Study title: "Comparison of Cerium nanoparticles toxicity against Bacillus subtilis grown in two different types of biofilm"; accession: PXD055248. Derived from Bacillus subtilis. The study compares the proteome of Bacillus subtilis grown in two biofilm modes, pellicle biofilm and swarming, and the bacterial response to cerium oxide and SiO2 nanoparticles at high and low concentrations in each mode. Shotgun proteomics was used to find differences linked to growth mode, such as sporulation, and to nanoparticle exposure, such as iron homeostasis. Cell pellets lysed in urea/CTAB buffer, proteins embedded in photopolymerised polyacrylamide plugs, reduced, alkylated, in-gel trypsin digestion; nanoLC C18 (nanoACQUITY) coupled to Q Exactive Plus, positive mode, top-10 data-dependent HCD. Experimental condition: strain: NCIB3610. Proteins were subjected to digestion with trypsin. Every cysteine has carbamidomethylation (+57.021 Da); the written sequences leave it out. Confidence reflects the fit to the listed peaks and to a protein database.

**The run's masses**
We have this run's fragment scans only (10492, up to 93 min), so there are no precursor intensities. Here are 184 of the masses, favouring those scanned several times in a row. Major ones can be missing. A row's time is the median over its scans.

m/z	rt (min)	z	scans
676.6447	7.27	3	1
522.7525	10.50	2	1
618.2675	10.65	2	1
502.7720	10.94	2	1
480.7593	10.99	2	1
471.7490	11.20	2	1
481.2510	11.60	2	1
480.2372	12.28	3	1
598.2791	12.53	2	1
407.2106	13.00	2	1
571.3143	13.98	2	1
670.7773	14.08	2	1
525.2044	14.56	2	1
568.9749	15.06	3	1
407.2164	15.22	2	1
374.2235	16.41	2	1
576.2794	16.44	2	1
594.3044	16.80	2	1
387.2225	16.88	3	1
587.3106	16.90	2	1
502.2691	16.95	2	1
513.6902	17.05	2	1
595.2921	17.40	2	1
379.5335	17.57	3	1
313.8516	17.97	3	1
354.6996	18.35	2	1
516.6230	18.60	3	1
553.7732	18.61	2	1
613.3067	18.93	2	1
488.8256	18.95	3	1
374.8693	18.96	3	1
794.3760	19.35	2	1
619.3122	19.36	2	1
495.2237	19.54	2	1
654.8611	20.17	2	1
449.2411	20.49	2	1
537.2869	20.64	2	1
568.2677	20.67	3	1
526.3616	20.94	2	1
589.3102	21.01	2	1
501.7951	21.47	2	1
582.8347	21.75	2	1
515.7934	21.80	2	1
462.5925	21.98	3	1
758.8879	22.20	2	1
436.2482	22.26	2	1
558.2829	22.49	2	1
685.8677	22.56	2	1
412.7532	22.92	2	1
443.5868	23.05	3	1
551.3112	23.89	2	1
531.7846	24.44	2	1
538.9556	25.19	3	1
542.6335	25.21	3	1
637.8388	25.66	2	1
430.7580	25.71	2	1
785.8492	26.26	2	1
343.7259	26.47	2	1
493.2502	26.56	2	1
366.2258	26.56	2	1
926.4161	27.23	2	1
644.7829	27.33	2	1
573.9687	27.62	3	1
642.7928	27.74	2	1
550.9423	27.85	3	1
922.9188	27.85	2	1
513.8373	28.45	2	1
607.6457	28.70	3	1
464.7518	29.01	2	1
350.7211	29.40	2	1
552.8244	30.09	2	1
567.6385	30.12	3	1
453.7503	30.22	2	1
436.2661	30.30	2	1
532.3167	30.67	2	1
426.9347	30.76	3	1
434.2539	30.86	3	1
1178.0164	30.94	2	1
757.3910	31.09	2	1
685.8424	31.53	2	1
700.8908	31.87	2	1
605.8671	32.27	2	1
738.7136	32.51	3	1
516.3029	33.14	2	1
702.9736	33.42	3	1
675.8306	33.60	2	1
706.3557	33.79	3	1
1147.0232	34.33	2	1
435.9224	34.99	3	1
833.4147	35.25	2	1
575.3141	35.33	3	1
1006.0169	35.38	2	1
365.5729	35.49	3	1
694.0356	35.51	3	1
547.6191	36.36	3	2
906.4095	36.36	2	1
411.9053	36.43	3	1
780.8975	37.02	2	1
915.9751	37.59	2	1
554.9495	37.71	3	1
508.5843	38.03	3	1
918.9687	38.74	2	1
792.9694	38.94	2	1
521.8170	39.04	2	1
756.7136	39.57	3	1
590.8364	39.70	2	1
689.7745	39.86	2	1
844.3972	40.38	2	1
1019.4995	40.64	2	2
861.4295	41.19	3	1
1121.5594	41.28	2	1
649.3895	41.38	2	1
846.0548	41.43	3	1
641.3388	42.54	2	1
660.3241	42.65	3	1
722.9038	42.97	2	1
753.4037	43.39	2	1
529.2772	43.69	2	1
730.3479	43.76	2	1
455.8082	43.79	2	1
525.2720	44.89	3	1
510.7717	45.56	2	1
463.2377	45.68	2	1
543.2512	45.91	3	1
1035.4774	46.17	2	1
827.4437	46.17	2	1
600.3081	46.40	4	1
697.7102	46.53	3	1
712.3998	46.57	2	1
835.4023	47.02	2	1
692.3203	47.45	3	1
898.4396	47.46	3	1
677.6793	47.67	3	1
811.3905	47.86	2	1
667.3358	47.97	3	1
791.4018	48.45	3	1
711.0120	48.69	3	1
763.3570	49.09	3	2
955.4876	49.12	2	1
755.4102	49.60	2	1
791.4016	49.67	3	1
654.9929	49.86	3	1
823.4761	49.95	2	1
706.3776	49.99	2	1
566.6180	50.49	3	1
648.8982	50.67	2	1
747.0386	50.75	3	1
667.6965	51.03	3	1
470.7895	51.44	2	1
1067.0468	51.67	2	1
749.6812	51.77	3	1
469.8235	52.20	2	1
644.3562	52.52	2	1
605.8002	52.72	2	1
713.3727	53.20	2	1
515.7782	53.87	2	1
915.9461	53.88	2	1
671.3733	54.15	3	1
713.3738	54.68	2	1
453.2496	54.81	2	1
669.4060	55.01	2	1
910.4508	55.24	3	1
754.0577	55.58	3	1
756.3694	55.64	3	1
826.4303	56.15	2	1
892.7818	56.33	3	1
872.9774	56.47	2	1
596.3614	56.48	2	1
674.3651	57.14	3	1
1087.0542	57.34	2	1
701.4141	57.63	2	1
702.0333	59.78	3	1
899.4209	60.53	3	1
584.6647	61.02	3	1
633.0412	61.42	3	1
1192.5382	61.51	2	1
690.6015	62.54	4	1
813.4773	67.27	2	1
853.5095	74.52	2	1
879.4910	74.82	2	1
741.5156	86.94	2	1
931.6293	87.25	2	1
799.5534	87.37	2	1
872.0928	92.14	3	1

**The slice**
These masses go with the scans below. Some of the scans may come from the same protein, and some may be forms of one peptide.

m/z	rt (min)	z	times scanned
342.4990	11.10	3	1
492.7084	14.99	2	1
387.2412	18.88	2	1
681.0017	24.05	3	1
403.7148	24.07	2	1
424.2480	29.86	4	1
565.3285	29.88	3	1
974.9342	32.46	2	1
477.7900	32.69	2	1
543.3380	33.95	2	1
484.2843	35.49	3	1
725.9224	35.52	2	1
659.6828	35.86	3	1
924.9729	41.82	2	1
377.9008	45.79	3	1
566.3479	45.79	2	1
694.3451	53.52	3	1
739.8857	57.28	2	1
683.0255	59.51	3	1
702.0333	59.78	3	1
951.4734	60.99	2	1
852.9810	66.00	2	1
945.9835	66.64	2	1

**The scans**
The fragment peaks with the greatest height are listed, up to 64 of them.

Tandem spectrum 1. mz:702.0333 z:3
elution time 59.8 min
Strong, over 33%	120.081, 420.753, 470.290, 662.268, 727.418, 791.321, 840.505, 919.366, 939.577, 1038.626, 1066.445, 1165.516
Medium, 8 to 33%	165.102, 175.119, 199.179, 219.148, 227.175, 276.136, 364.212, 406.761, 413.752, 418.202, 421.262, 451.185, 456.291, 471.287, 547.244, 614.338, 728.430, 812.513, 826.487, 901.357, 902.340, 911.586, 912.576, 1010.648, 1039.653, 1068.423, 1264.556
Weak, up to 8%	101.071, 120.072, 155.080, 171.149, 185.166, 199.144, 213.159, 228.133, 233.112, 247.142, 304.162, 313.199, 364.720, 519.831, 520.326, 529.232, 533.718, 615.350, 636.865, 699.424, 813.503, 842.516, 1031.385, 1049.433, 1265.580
Matched peaks:
175.119 y(1) +R
304.162 y(2) +E
418.202 y(3) +N
547.244 y(4) +E
662.268 y(5) +D
791.321 y(6) +E
919.366 y(7) +Q
1066.445 y(8) +F
533.718 y(8) 2+
1165.516 y(9) +V
1264.556 y(10) +V
313.199 b(3) +GRV
614.338 b(6) +PGF
727.418 b(7) +L
364.212 b(7) 2+
840.505 b(8) +L
420.753 b(8) 2+
939.577 b(9) +V
470.290 b(9) 2+
1038.626 b(10) +V
519.831 b(10) 2+
529.232 y(4)-H2O
901.357 y(7)-H2O
902.340 y(7)-NH3
451.185 y(7)-H2O 2+
1049.433 y(8)-NH3
699.424 a(7)
812.513 a(8)
1010.648 a(10)
155.080 PG internal
171.149 VV-CO internal
185.166 LV-CO internal
199.144 VV internal
199.179 LL-CO internal
213.159 LV internal
219.148 VF-CO internal
227.175 LL internal
247.142 VF internal
101.071 immonium Q
120.081 immonium F
Best match: GRVPGFLLVVFQEDENER (firm, 99%)
Source protein: Putative NAD(P)H nitroreductase YfhC (yfhC, O31571)

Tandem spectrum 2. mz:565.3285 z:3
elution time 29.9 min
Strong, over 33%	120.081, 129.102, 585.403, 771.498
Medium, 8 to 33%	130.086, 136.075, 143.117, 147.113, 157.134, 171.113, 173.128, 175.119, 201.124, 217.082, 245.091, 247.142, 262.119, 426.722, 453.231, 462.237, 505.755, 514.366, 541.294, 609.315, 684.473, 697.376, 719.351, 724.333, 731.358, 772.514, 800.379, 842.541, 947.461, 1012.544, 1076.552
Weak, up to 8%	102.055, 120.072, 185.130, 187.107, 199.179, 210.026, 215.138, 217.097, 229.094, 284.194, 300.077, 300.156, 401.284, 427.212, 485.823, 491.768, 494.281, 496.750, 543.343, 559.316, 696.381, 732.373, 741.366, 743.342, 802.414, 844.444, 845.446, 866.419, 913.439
Matched peaks:
175.119 y(1) +R
401.284 y(3) +LL
514.366 y(4) +L
585.403 y(5) +A
684.473 y(6) +V
771.498 y(7) +S
842.541 y(8) +A
485.823 y(9) 2+ +K
543.343 y(10) 2+ +D
494.281 b(4)
609.315 b(5) +D
724.333 b(6) +D
426.722 b(7) 2+ +K
462.237 b(8) 2+ +A
505.755 b(9) 2+ +S
453.231 b(8)-H2O 2+
496.750 b(9)-H2O 2+
559.316 prec-H2O 3+
284.194 VAL internal
Best match: SRHLDDKASVALLLR (firm, 99%)
Source protein: Putative aminopeptidase YhfE (yhfE, O07603)

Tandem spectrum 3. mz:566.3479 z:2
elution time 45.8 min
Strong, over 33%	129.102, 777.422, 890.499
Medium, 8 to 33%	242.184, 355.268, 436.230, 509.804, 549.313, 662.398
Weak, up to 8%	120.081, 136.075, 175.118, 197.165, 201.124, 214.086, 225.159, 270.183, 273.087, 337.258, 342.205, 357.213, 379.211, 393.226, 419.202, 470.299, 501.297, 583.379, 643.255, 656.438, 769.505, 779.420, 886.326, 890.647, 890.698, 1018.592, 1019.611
Matched peaks:
175.118 y(1) +R
379.211 y(3) +GF
436.230 y(4) +G
549.313 y(5) +I
662.398 y(6) +L
777.422 y(7) +D
890.499 y(8) +I
1018.592 y(9) +K
509.804 y(9) 2+
242.184 b(2) +LK
355.268 b(3) +I
470.299 b(4) +D
583.379 b(5) +L
419.202 y(4)-NH3
501.297 y(9)-NH3 2+
225.159 b(2)-NH3
337.258 b(3)-H2O
357.213 KID internal
120.081 immonium F
Best match: LKIDLIGGFR (firm, 99%)
Source protein: Putative aminopeptidase YhfE (yhfE, O07603)

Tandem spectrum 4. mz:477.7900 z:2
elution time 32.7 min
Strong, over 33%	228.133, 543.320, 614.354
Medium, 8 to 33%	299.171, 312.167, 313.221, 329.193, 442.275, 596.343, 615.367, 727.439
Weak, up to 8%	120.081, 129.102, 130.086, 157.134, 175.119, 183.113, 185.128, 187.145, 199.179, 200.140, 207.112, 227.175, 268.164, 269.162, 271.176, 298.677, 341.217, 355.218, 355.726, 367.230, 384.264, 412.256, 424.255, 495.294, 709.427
Matched peaks:
175.119 y(1) +R
329.193 y(3) +PG
442.275 y(4) +L
543.320 y(5) +T
614.354 y(6) +A
727.439 y(7) +I
228.133 b(3) +GGL
341.217 b(4) +I
412.256 b(5) +A
312.167 y(3)-NH3
596.343 y(6)-H2O
298.677 y(6)-H2O 2+
299.171 y(6)-NH3 2+
709.427 y(7)-H2O
355.218 y(7)-H2O 2+
495.294 b(6)-H2O
200.140 a(3)
313.221 a(4)
157.134 IA-CO internal
185.128 IA internal
199.179 LI-CO internal
227.175 LI internal
268.164 LPG internal
Best match: GGLIATLPGR (firm, 99%)
Source protein: Putative aminopeptidase YhfE (yhfE, O07603)

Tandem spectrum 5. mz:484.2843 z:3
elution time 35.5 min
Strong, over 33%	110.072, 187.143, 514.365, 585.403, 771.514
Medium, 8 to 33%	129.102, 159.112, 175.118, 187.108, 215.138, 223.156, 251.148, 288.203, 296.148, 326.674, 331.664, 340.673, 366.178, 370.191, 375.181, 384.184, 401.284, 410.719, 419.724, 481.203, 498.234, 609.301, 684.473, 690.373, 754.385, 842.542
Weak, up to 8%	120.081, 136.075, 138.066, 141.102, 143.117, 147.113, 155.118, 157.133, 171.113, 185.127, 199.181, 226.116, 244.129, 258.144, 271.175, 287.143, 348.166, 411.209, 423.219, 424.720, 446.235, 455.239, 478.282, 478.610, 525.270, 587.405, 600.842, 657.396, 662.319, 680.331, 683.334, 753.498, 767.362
Compared with scan 2, the neutral mass is about 243.13 Da lighter. The peaks in common include that scan's y(1), y(3), y(4), y(5), y(6), y(7) and y(8). Shifted by that mass, divided by the ion's charge: that scan's b(4) to 251.148 (b(2) here), b(5) to 366.178 (b(3) here), b(6) to 481.203 (b(4) here), b(8) 2+ to 340.673 (b(6) 2+ here), b(9) 2+ to 384.184 (b(7) 2+ here).
Matched peaks:
175.118 y(1) +R
288.203 y(2) +L
401.284 y(3) +L
514.365 y(4) +L
585.403 y(5) +A
684.473 y(6) +V
771.514 y(7) +S
842.542 y(8) +A
600.842 y(11) 2+ +DDK
657.396 y(12) 2+ +L
251.148 b(2) +HL
366.178 b(3) +D
481.203 b(4) +D
609.301 b(5) +K
680.331 b(6) +A
340.673 b(6) 2+
767.362 b(7) +S
384.184 b(7) 2+
271.175 y(2)-NH3
753.498 y(7)-H2O
348.166 b(3)-H2O
296.148 b(5)-H2O 2+
662.319 b(6)-H2O
331.664 b(6)-H2O 2+
375.181 b(7)-H2O 2+
424.720 b(8)-H2O 2+
223.156 a(2)
478.282 prec-H2O 3+
478.610 prec-NH3 3+
143.117 VA-CO internal
157.133 AL-CO internal
159.112 SV-CO internal
171.113 VA internal
185.127 AL internal
187.108 SV internal
244.129 DK internal
258.144 ASV internal
110.072 immonium H
Best match: HLDDKASVALLLR (firm, 99%)
Source protein: Putative aminopeptidase YhfE (yhfE, O07603)

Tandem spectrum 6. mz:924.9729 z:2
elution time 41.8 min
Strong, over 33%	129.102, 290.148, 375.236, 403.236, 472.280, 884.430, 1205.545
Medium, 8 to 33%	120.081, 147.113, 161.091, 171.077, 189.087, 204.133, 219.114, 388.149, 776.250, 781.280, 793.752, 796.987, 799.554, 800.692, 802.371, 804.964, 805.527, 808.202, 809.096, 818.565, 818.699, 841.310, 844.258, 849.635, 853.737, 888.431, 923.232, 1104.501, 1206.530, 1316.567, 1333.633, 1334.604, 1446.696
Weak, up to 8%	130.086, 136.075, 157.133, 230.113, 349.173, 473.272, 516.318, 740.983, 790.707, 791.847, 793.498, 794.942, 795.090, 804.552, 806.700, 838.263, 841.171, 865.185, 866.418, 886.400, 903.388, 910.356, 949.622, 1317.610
Matched peaks:
147.113 y(1) +K
472.280 y(4) +PEV
884.430 y(8)
1104.501 y(10) +GY
1205.545 y(11) +T
1333.633 y(12) +Q
1446.696 y(13) +I
219.114 b(2) +FA
290.148 b(3) +A
403.236 b(4) +I
516.318 b(5) +I
129.102 y(1)-H2O
130.086 y(1)-NH3
866.418 y(8)-H2O
230.113 QT internal
120.081 immonium F
136.075 immonium Y
Best match: FAAIIQTGYPDEAPEVK (firm, 99%)
Source protein: Putative NAD(P)H nitroreductase YfhC (yfhC, O31571)

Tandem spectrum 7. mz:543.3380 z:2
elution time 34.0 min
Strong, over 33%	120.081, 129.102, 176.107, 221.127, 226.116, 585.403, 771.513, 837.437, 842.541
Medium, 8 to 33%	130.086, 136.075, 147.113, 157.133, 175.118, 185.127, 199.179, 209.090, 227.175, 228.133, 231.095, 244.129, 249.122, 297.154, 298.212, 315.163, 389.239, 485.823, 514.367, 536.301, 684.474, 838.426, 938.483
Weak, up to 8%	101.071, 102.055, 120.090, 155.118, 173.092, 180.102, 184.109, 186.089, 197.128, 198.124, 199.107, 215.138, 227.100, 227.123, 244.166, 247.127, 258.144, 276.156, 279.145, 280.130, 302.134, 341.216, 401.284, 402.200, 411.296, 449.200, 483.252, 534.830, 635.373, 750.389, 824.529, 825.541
Compared with scan 5, this peptide measures about 365.17 Da lighter. Shared peaks include scan 5's y(1), y(3), y(4), y(5), y(6), y(7) and y(8). Shifted by that mass: scan 5's b(5) to 244.129 (b(2) here), b(6) to 315.163 (b(3) here), b(7) to 402.200 (b(4) here).
Matched peaks:
175.118 y(1) +R
401.284 y(3) +LL
514.367 y(4) +L
585.403 y(5) +A
684.474 y(6) +V
771.513 y(7) +S
842.541 y(8) +A
485.823 y(9) 2+ +K
244.129 b(2) +DK
315.163 b(3) +A
402.200 b(4) +S
824.529 y(8)-H2O
226.116 b(2)-H2O
227.100 b(2)-NH3
297.154 b(3)-H2O
483.252 b(5)-H2O
534.830 prec-NH3 2+
258.144 ASV internal
298.212 ALL internal
411.296 ALLL internal
Best match: DKASVALLLR (firm, 99%)
Source protein: Putative aminopeptidase YhfE (yhfE, O07603)

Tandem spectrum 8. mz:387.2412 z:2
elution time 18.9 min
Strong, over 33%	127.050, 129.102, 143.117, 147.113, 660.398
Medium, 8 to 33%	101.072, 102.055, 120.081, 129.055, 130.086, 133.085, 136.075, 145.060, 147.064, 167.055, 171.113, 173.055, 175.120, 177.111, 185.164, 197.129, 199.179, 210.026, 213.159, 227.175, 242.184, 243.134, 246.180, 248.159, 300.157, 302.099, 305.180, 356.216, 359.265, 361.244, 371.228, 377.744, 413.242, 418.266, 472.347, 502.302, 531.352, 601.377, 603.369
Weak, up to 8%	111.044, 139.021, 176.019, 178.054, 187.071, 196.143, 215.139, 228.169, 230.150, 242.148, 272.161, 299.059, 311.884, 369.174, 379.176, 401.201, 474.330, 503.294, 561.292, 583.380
Matched peaks:
147.113 y(1) +K
248.159 y(2) +T
361.244 y(3) +I
474.330 y(4) +I
603.369 y(5) +E
660.398 y(6) +G
171.113 b(2) +IG
300.157 b(3) +E
413.242 b(4) +I
129.102 y(1)-H2O
130.086 y(1)-NH3
230.150 y(2)-H2O
143.117 a(2)
272.161 a(3)
356.216 EII internal
102.055 immonium E
Best match: IGEIITK (firm, 99%)
Source protein: Cell division topological determinant MinJ (minJ, O34375)

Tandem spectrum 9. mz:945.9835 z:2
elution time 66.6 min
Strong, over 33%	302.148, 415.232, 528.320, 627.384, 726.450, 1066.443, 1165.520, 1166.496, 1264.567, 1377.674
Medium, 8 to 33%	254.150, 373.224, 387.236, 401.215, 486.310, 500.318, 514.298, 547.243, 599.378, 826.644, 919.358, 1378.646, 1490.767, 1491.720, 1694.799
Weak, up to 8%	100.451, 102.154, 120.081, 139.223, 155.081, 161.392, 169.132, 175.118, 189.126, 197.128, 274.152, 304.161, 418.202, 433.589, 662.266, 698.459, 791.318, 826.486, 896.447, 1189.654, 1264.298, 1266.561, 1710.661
Compared with scan 1, the neutral mass is about 213.13 Da lighter. Recurring here: that scan's y(3), y(4), y(5), y(6), y(7), y(8), y(9) and y(10). Shifted by that mass: that scan's b(6) to 401.215 (b(4) here), b(7) to 514.298 (b(5) here), b(8) to 627.384 (b(6) here), b(9) to 726.450 (b(7) here).
Matched peaks:
175.118 y(1) +R
304.161 y(2) +E
418.202 y(3) +N
547.243 y(4) +E
662.266 y(5) +D
791.318 y(6) +E
919.358 y(7) +Q
1066.443 y(8) +F
1165.520 y(9) +V
1264.567 y(10) +V
1377.674 y(11) +L
1490.767 y(12) +L
896.447 y(15) 2+ +PGF
197.128 b(2) +VP
254.150 b(3) +G
401.215 b(4) +F
514.298 b(5) +L
627.384 b(6) +L
726.450 b(7) +V
169.132 a(2)
373.224 a(4)
698.459 a(7)
155.081 PG internal
302.148 PGF internal
415.232 PGFL internal
528.320 PGFLL internal
120.081 immonium F
Best match: VPGFLLVVFQEDENER (firm, 99%)
Source protein: Putative NAD(P)H nitroreductase YfhC (yfhC, O31571)

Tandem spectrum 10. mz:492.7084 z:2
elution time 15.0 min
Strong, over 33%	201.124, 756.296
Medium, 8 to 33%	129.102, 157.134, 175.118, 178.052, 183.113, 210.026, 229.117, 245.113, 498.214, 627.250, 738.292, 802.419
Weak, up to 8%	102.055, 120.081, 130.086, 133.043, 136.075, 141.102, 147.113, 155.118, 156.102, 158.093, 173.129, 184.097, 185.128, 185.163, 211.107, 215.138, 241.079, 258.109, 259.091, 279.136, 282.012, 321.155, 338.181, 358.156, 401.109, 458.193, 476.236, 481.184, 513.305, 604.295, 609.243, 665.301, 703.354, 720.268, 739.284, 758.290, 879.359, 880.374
Matched peaks:
175.118 y(1) +R
338.181 y(2) +Y
498.214 y(3) +C
627.250 y(4) +E
756.296 y(5) +E
229.117 b(2) +DL
358.156 b(3) +E
158.093 y(1)-NH3
321.155 y(2)-NH3
481.184 y(3)-NH3
609.243 y(4)-H2O
738.292 y(5)-H2O
211.107 b(2)-H2O
201.124 a(2)
241.079 EE-H2O internal
259.091 EE internal
102.055 immonium E
133.043 immonium C(cam)
136.075 immonium Y
Best match: DLEECYR (firm, 99%)
Source protein: Uncharacterized protein YerC (yerC, Q7BVT7)

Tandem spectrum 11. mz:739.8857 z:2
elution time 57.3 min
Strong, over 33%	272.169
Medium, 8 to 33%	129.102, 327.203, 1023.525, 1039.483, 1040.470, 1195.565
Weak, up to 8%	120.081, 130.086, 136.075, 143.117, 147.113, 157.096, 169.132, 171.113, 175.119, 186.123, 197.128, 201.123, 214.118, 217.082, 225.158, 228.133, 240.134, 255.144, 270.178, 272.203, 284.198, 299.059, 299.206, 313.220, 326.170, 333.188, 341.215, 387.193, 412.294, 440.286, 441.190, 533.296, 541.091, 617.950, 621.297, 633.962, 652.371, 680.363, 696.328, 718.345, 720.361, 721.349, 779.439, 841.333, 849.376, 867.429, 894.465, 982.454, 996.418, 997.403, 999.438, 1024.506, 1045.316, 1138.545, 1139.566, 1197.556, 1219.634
Matched peaks:
175.119 y(1) +R
272.169 y(2) +P
387.193 y(3) +D
621.297 y(5) +SF
720.361 y(6) +V
867.429 y(7) +F
982.454 y(8) +D
1039.483 y(9) +G
1138.545 y(10) +V
1195.565 y(11) +G
171.113 b(2) +LG
284.198 b(3) +I
341.215 b(4) +G
440.286 b(5) +V
255.144 y(2)-NH3
143.117 a(2)
313.220 a(4)
129.102 GV-CO internal
157.096 GV internal
214.118 GVG internal
228.133 GIG internal
270.178 IGV internal
327.203 GIGV internal
120.081 immonium F
Best match: LGIGVGDFVSFDPR (firm, 99%)
Source protein: Putative aminopeptidase YhfE (yhfE, O07603)

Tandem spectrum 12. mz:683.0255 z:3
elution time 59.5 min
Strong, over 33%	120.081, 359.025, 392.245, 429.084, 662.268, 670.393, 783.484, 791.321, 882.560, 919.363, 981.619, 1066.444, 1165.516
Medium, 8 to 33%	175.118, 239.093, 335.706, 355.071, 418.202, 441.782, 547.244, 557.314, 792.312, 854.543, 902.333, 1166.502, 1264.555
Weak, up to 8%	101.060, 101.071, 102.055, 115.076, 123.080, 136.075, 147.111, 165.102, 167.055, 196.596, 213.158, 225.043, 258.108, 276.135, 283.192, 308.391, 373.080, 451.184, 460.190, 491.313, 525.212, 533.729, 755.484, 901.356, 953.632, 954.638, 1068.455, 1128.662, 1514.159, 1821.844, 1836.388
Against scan 1, the neutral mass is about 57.02 Da lighter. The peaks in common include scan 1's y(3), y(4), y(5), y(6), y(7), y(8), y(8) 2+ and y(9). Shifted by that mass, divided by the ion's charge: scan 1's b(6) to 557.314 (b(5) here), b(7) to 670.393 (b(6) here), b(7) 2+ to 335.706 (b(6) 2+ here), b(8) to 783.484 (b(7) here), b(8) 2+ to 392.245 (b(7) 2+ here).
Matched peaks:
175.118 y(1) +R
418.202 y(3) +NE
547.244 y(4) +E
662.268 y(5) +D
791.321 y(6) +E
919.363 y(7) +Q
460.190 y(7) 2+
1066.444 y(8) +F
533.729 y(8) 2+
1165.516 y(9) +V
557.314 b(5)
670.393 b(6) +L
335.706 b(6) 2+
783.484 b(7) +L
392.245 b(7) 2+
882.560 b(8) +V
441.782 b(8) 2+
981.619 b(9) +V
491.313 b(9) 2+
901.356 y(7)-H2O
902.333 y(7)-NH3
451.184 y(7)-H2O 2+
525.212 y(8)-NH3 2+
120.081 b(2)-NH3 2+
755.484 a(7)
213.158 LV internal
258.108 QE internal
276.135 FQ internal
101.071 immonium Q
102.055 immonium E
Best match: RVPGFLLVVFQEDENER (firm, 99%)
Source protein: Putative NAD(P)H nitroreductase YfhC (yfhC, O31571)

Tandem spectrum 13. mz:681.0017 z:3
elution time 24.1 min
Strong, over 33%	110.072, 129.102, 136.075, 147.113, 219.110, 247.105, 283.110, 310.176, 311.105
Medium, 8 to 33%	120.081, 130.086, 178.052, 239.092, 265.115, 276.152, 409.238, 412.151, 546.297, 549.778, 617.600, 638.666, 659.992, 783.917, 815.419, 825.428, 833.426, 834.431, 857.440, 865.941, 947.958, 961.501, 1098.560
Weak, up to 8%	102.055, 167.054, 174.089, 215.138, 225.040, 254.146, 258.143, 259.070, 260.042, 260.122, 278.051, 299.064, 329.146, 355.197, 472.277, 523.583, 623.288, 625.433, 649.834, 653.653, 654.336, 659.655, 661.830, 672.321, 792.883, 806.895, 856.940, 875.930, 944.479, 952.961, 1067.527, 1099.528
Matched peaks:
147.113 y(1) +K
310.176 y(2) +Y
409.238 y(3) +V
546.297 y(4) +H
961.501 y(8)
1098.560 y(9) +H
549.778 y(9) 2+
815.419 y(14) 2+
865.941 y(15) 2+ +T
311.105 b(2) +M[Oxidation]Y
412.151 b(3) +T
947.958 b(16) 2+
129.102 y(1)-H2O
130.086 y(1)-NH3
944.479 y(8)-NH3
806.895 y(14)-NH3 2+
856.940 y(15)-H2O 2+
857.440 y(15)-NH3 2+
247.105 b(2)-CH4SO
283.110 a(2)
215.138 TI internal
260.122 TGT internal
265.115 YT internal
110.072 immonium H
136.075 immonium Y
Best match: M[Oxidation]YTGTILM[Oxidation]HQTSVHVYK (firm, 99%)
Source protein: Putative aminopeptidase YhfE (yhfE, O07603)

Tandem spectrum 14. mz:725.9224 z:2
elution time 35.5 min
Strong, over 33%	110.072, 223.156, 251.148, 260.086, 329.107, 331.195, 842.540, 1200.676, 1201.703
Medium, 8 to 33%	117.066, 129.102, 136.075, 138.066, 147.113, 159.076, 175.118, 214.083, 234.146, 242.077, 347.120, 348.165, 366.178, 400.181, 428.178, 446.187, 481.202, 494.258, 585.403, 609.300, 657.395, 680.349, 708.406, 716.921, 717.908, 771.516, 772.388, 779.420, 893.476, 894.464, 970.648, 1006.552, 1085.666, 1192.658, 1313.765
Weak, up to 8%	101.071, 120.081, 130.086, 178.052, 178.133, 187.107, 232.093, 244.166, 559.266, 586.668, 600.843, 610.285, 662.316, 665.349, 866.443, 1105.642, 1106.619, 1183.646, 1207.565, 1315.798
Same neutral mass as scan 5, in a different charge state and at about the same time. The peaks in common include that scan's b(4), b(5), y(1), y(5), y(7), y(8), y(11) 2+ and y(12) 2+.
Matched peaks:
175.118 y(1) +R
585.403 y(5)
771.516 y(7) +SV
842.540 y(8) +A
970.648 y(9) +K
1085.666 y(10) +D
1200.676 y(11) +D
600.843 y(11) 2+
1313.765 y(12) +L
657.395 y(12) 2+
251.148 b(2) +HL
366.178 b(3) +D
481.202 b(4) +D
609.300 b(5) +K
680.349 b(6) +A
866.443 b(8) +SV
1183.646 y(11)-NH3
348.165 b(3)-H2O
662.316 b(6)-H2O
223.156 a(2)
716.921 prec-H2O 2+
159.076 AS internal
187.107 SV internal
110.072 immonium H
Best match: HLDDKASVALLLR (firm, 99%)
Source protein: Putative aminopeptidase YhfE (yhfE, O07603)

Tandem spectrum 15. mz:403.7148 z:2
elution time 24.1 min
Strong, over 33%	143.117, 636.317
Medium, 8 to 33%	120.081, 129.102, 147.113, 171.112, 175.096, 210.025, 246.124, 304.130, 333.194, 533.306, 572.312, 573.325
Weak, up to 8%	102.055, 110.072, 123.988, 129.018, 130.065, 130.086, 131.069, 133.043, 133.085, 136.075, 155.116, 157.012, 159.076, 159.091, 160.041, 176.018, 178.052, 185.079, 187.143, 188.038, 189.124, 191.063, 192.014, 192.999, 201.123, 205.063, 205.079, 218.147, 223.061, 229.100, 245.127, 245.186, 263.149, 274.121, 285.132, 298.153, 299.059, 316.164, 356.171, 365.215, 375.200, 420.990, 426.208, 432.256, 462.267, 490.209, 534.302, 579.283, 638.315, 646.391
Matched peaks:
147.113 y(1) +K
333.194 y(2) +W
432.256 y(3) +V
636.317 y(5) +GM[Oxidation]
375.200 y(6) 2+ +I
171.112 b(2) +GI
129.102 y(1)-H2O
130.086 y(1)-NH3
316.164 y(2)-NH3
143.117 a(2)
205.063 GM[Oxidation] internal
304.130 GM[Oxidation]V internal
490.209 GM[Oxidation]VW internal
159.091 immonium W
Best match: GIGM[Oxidation]VWK (firm, 98%)
Source protein: Putative NAD(P)H nitroreductase YfhC (yfhC, O31571)

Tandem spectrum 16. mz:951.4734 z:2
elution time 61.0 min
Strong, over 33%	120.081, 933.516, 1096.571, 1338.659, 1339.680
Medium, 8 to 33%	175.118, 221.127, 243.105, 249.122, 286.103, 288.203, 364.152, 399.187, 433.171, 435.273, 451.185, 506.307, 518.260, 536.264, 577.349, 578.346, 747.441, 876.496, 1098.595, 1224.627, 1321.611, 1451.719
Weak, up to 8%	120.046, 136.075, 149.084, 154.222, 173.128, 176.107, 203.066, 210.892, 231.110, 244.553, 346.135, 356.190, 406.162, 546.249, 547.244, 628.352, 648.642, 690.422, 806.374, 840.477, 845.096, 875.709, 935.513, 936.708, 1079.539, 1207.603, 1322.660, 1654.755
Matched peaks:
175.118 y(1) +R
288.203 y(2) +L
435.273 y(3) +F
506.307 y(4) +A
577.349 y(5) +A
690.422 y(6) +L
747.441 y(7) +G
876.496 y(8) +E
933.516 y(9) +G
1096.571 y(10) +Y
1224.627 y(11) +Q
1338.659 y(12) +N
249.122 b(2) +FT
364.152 b(3) +D
451.185 b(4) +S
806.374 b(7) +INQ
1079.539 y(10)-NH3
1207.603 y(11)-NH3
231.110 b(2)-H2O
346.135 b(3)-H2O
433.171 b(4)-H2O
546.249 b(5)-H2O
221.127 a(2)
203.066 DS internal
356.190 INQ internal
120.081 immonium F
136.075 immonium Y
Best match: FTDSINQYGEGLAAFLR (firm, 99%)
Source protein: HTH-type transcriptional activator mta (mta, P71039)

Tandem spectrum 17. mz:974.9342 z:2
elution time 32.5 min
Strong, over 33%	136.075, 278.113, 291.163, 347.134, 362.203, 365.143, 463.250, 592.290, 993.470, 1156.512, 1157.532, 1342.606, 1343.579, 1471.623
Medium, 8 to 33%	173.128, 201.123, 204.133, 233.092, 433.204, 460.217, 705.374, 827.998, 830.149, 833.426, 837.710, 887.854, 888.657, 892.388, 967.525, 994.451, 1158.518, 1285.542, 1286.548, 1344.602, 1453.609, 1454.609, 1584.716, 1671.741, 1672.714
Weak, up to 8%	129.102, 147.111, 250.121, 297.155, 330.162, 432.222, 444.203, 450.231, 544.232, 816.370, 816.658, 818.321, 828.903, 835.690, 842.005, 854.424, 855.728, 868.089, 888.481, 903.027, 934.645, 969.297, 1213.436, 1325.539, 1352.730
Matched peaks:
147.111 y(1) +K
204.133 y(2) +G
291.163 y(3) +S
362.203 y(4) +A
463.250 y(5) +T
592.290 y(6) +E
705.374 y(7) +I
833.426 y(8) +Q
993.470 y(9) +C
1156.512 y(10) +Y
1285.542 y(11) +E
1342.606 y(12) +G
1471.623 y(13) +E
1584.716 y(14) +I
1671.741 y(15) +S
278.113 b(2) +YN
365.143 b(3) +S
129.102 y(1)-H2O
1325.539 y(12)-NH3
1453.609 y(13)-H2O
1454.609 y(13)-NH3
347.134 b(3)-H2O
460.217 b(4)-H2O
250.121 a(2)
173.128 SI-CO internal
201.123 SI internal
330.162 SIE internal
444.203 NSIE internal
136.075 immonium Y
1286.548 y(11) M+1
Best match: YNSIEGEYCQIETASGK (firm, 99%)
Source protein: Putative aminopeptidase YhfE (yhfE, O07603)

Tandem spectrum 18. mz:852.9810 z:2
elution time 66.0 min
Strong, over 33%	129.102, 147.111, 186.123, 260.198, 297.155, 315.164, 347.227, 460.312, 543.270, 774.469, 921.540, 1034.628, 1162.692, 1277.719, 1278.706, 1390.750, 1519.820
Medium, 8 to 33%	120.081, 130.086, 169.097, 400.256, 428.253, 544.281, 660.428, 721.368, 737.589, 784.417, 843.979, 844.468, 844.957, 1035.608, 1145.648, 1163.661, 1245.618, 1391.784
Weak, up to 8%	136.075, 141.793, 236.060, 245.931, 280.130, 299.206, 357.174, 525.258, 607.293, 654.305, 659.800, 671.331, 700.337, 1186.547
Matched peaks:
147.111 y(1) +K
260.198 y(2) +L
347.227 y(3) +S
460.312 y(4) +L
660.428 y(6) +SI
774.469 y(7) +N
921.540 y(8) +F
1034.628 y(9) +L
1162.692 y(10) +Q
1277.719 y(11) +D
1519.820 y(13) +EL
186.123 b(2) +GK
315.164 b(3) +E
428.253 b(4) +L
543.270 b(5) +D
671.331 b(6) +Q
784.417 b(7) +L
129.102 y(1)-H2O
130.086 y(1)-NH3
1145.648 y(10)-NH3
169.097 b(2)-NH3
297.155 b(3)-H2O
525.258 b(5)-H2O
654.305 b(6)-NH3
400.256 a(4)
843.979 prec-H2O 2+
844.468 prec-NH3 2+
357.174 LDQ internal
120.081 immonium F
Best match: GKELDQLFNSILSLK (firm, 99%)
Source protein: Uncharacterized protein YerC (yerC, Q7BVT7)

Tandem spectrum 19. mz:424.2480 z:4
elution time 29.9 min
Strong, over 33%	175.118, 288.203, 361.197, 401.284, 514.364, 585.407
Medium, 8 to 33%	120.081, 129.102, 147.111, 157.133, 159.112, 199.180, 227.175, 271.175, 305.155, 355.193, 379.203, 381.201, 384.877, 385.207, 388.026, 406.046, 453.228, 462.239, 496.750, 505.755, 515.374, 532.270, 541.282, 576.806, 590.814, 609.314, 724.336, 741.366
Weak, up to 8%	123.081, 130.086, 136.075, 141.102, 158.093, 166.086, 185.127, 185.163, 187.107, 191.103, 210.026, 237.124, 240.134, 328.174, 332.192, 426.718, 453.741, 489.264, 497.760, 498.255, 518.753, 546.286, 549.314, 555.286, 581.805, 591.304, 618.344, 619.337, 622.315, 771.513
Same neutral mass as scan 2, in a different charge state and at about the same time. Recurring here: scan 2's b(7) 2+, b(8) 2+, b(9) 2+, y(1), y(3), y(4), y(5) and y(7).
Matched peaks:
175.118 y(1) +R
288.203 y(2) +L
401.284 y(3) +L
514.364 y(4) +L
585.407 y(5) +A
771.513 y(7) +SV
381.201 b(3) +SRH
191.103 b(3) 2+
609.314 b(5) +LD
305.155 b(5) 2+
724.336 b(6) +D
426.718 b(7) 2+ +K
462.239 b(8) 2+ +A
505.755 b(9) 2+ +S
555.286 b(10) 2+ +V
590.814 b(11) 2+ +A
158.093 y(1)-NH3
271.175 y(2)-NH3
591.304 b(5)-H2O
453.228 b(8)-H2O 2+
496.750 b(9)-H2O 2+
546.286 b(10)-H2O 2+
581.805 b(11)-H2O 2+
157.133 AL-CO internal
159.112 SV-CO internal
185.127 AL internal
187.107 SV internal
199.180 LL-CO internal
227.175 LL internal
Best match: SRHLDDKASVALLLR (firm, 99%)
Source protein: Putative aminopeptidase YhfE (yhfE, O07603)

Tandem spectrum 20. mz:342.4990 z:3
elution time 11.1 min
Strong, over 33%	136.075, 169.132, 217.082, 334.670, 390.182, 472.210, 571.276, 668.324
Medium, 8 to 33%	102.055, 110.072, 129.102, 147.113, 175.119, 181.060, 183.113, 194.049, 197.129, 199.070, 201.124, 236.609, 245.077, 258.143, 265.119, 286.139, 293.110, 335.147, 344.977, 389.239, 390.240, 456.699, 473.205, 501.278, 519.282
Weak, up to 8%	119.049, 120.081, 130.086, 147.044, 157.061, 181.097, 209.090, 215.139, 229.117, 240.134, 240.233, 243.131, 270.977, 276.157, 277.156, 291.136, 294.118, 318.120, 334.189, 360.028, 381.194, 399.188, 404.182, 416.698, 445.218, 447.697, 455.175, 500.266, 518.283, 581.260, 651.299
Matched peaks:
175.119 y(1) +R
335.147 y(2) +C
472.210 y(3) +H
236.609 y(3) 2+
571.276 y(4) +V
286.139 y(4) 2+
668.324 y(5) +P
334.670 y(5) 2+
399.188 y(6) 2+ +E
456.699 y(7) 2+ +D
229.117 b(2) +LD
318.120 y(2)-NH3
455.175 y(3)-NH3
651.299 y(5)-NH3
390.182 y(6)-H2O 2+
447.697 y(7)-H2O 2+
201.124 a(2)
169.132 PV-CO internal
197.129 PV internal
217.082 DE-CO internal
245.077 DE internal
334.189 PVH internal
102.055 immonium E
110.072 immonium H
Best match: LDEPVHCR (firm, 99%)
Source protein: Putative aminopeptidase YhfE (yhfE, O07603)

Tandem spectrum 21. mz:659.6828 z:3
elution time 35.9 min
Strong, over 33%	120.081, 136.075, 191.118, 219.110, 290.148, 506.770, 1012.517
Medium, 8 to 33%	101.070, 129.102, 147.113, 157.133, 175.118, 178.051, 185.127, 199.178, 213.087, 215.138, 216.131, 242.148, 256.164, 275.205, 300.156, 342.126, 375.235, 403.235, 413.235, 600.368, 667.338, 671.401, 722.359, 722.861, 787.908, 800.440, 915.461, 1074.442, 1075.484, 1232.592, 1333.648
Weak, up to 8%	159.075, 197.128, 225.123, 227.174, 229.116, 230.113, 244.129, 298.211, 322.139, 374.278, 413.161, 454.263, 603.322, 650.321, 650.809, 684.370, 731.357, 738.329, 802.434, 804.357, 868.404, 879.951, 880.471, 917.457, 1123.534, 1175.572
Relative to scan 6, the neutral mass is about 128.10 Da heavier. The peaks in common include scan 6's b(2), b(3), b(4) and y(1). Moved by the same mass: that scan's y(4) to 600.368 (y(5) here), y(8) to 1012.517 (y(9) here), y(10) to 1232.592 (y(11) here), y(11) to 1333.648 (y(12) here).
Matched peaks:
147.113 y(1) +K
275.205 y(2) +K
374.278 y(3) +V
600.368 y(5) +PE
671.401 y(6) +A
800.440 y(7) +E
915.461 y(8) +D
1012.517 y(9) +P
506.770 y(9) 2+
1175.572 y(10) +Y
1232.592 y(11) +G
1333.648 y(12) +T
667.338 y(12) 2+
731.357 y(13) 2+ +Q
787.908 y(14) 2+ +I
879.951 y(16) 2+ +AI
219.110 b(2) +FA
290.148 b(3) +A
403.235 b(4) +I
802.434 b(8)
129.102 y(1)-H2O
722.359 y(13)-H2O 2+
722.861 y(13)-NH3 2+
191.118 a(2)
375.235 a(4)
157.133 AI-CO internal
159.075 TG internal
185.127 AI internal
199.178 II-CO internal
227.174 II internal
229.116 EV internal
230.113 QT internal
242.148 IQ internal
256.164 AAI internal
298.211 AII internal
342.126 PDE internal
413.161 PDEA internal
454.263 PEVK internal
101.070 immonium Q
120.081 immonium F
136.075 immonium Y
Best match: FAAIIQTGYPDEAPEVKK (firm, 99%)
Source protein: Putative NAD(P)H nitroreductase YfhC (yfhC, O31571)

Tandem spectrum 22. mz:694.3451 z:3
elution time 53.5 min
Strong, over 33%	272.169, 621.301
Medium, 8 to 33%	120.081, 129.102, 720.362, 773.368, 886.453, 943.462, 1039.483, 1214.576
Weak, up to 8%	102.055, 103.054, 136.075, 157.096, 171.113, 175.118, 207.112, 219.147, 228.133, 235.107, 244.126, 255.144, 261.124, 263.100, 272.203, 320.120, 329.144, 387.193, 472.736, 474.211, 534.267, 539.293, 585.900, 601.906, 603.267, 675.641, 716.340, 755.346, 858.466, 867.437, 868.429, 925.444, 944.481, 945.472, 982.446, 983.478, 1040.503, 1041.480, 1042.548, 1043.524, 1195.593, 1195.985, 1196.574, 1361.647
Compared with scan 11, this peptide measures about 602.26 Da heavier. The peaks in common include scan 11's y(1), y(2), y(3), y(5), y(6), y(7), y(8) and y(9). Shifted by that mass: scan 11's b(2) to 773.368 (b(7) here), b(3) to 886.453 (b(8) here), b(4) to 943.462 (b(9) here), b(5) to 1042.548 (b(10) here).
Matched peaks:
175.118 y(1) +R
272.169 y(2) +P
387.193 y(3) +D
534.267 y(4) +F
621.301 y(5) +S
720.362 y(6) +V
867.437 y(7) +F
982.446 y(8) +D
1039.483 y(9) +G
1195.593 y(11) +GV
244.126 b(2) +KD
474.211 b(4) +TE
603.267 b(5) +E
716.340 b(6) +L
773.368 b(7) +G
886.453 b(8) +I
943.462 b(9) +G
1042.548 b(10) +V
1214.576 b(12) +GD
1361.647 b(13) +F
255.144 y(2)-NH3
755.346 b(7)-H2O
868.429 b(8)-H2O
925.444 b(9)-H2O
1196.574 b(12)-H2O
129.102 GV-CO internal
157.096 GV internal
171.113 LG internal
207.112 SF-CO internal
228.133 GIG internal
235.107 SF internal
263.100 DF internal
320.120 GDF internal
329.144 GVGD internal
102.055 immonium E
120.081 immonium F
Best match: KDTEELGIGVGDFVSFDPR (firm, 99%)
Source protein: Putative aminopeptidase YhfE (yhfE, O07603)

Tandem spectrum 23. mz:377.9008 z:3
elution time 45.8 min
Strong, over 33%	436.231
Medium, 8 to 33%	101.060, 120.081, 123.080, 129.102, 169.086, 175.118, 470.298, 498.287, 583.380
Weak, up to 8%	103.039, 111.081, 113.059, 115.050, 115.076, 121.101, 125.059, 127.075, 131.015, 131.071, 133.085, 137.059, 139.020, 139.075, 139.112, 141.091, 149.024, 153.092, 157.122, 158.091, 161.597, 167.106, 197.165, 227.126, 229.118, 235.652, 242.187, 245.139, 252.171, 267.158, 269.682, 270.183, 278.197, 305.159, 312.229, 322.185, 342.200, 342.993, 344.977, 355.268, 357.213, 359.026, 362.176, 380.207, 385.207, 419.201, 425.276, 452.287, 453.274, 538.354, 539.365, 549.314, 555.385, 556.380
The same neutral mass as scan 3, at another charge and at about the same time. Recurring here: that scan's b(2), b(3), b(4), b(5), y(1), y(4) and y(5).
Matched peaks:
175.118 y(1) +R
322.185 y(2) +F
161.597 y(2) 2+
436.231 y(4) +GG
549.314 y(5) +I
242.187 b(2) +LK
355.268 b(3) +I
470.298 b(4) +D
235.652 b(4) 2+
583.380 b(5) +L
158.091 y(1)-NH3
305.159 y(2)-NH3
362.176 y(3)-NH3
419.201 y(4)-NH3
380.207 y(7)-H2O 2+
452.287 b(4)-H2O
453.274 b(4)-NH3
555.385 a(5)
115.050 GG internal
229.118 ID internal
342.200 IDL internal
357.213 KID internal
120.081 immonium F
Best match: LKIDLIGGFR (firm, 99%)
Source protein: Putative aminopeptidase YhfE (yhfE, O07603)

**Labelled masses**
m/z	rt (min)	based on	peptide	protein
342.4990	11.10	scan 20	LDEPVHCR	yhfE
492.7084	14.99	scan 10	DLEECYR	yerC
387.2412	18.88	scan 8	IGEIITK	minJ
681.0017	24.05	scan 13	M[Oxidation]YTGTILM[Oxidation]HQTSVHVYK	yhfE
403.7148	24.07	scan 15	GIGM[Oxidation]VWK	yfhC
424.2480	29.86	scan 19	SRHLDDKASVALLLR	yhfE
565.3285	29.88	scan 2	SRHLDDKASVALLLR	yhfE
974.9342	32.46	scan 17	YNSIEGEYCQIETASGK	yhfE
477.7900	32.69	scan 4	GGLIATLPGR	yhfE
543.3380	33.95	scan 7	DKASVALLLR	yhfE
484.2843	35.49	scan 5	HLDDKASVALLLR	yhfE
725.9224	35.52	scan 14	HLDDKASVALLLR	yhfE
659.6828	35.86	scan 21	FAAIIQTGYPDEAPEVKK	yfhC
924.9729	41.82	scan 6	FAAIIQTGYPDEAPEVK	yfhC
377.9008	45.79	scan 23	LKIDLIGGFR	yhfE
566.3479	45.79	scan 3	LKIDLIGGFR	yhfE
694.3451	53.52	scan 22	KDTEELGIGVGDFVSFDPR	yhfE
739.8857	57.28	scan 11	LGIGVGDFVSFDPR	yhfE
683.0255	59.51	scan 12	RVPGFLLVVFQEDENER	yfhC
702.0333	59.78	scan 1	GRVPGFLLVVFQEDENER	yfhC
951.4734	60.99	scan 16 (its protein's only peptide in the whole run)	FTDSINQYGEGLAAFLR	mta (rests on one peptide)
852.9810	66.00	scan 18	GKELDQLFNSILSLK	yerC
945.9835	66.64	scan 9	VPGFLLVVFQEDENER	yfhC

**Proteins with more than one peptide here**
- Scans 1, 6, 9, 12, 15 and 21: 6 peptides of Putative NAD(P)H nitroreductase YfhC (yfhC, O31571). These scans cover residues 97-114, 138-144 and 166-183 of its 194 residues.
- Scans 2, 3, 4, 5, 7, 11, 13, 14, 17, 19, 20, 22 and 23: 10 peptides of Putative aminopeptidase YhfE (yhfE, O07603). These scans cover residues 48-57, 85-128, 144-170 and 181-195 of its 346 residues.
- Scans 10 and 18: 2 peptides of Uncharacterized protein YerC (yerC, Q7BVT7). These scans cover residues 8-29 of its 104 residues.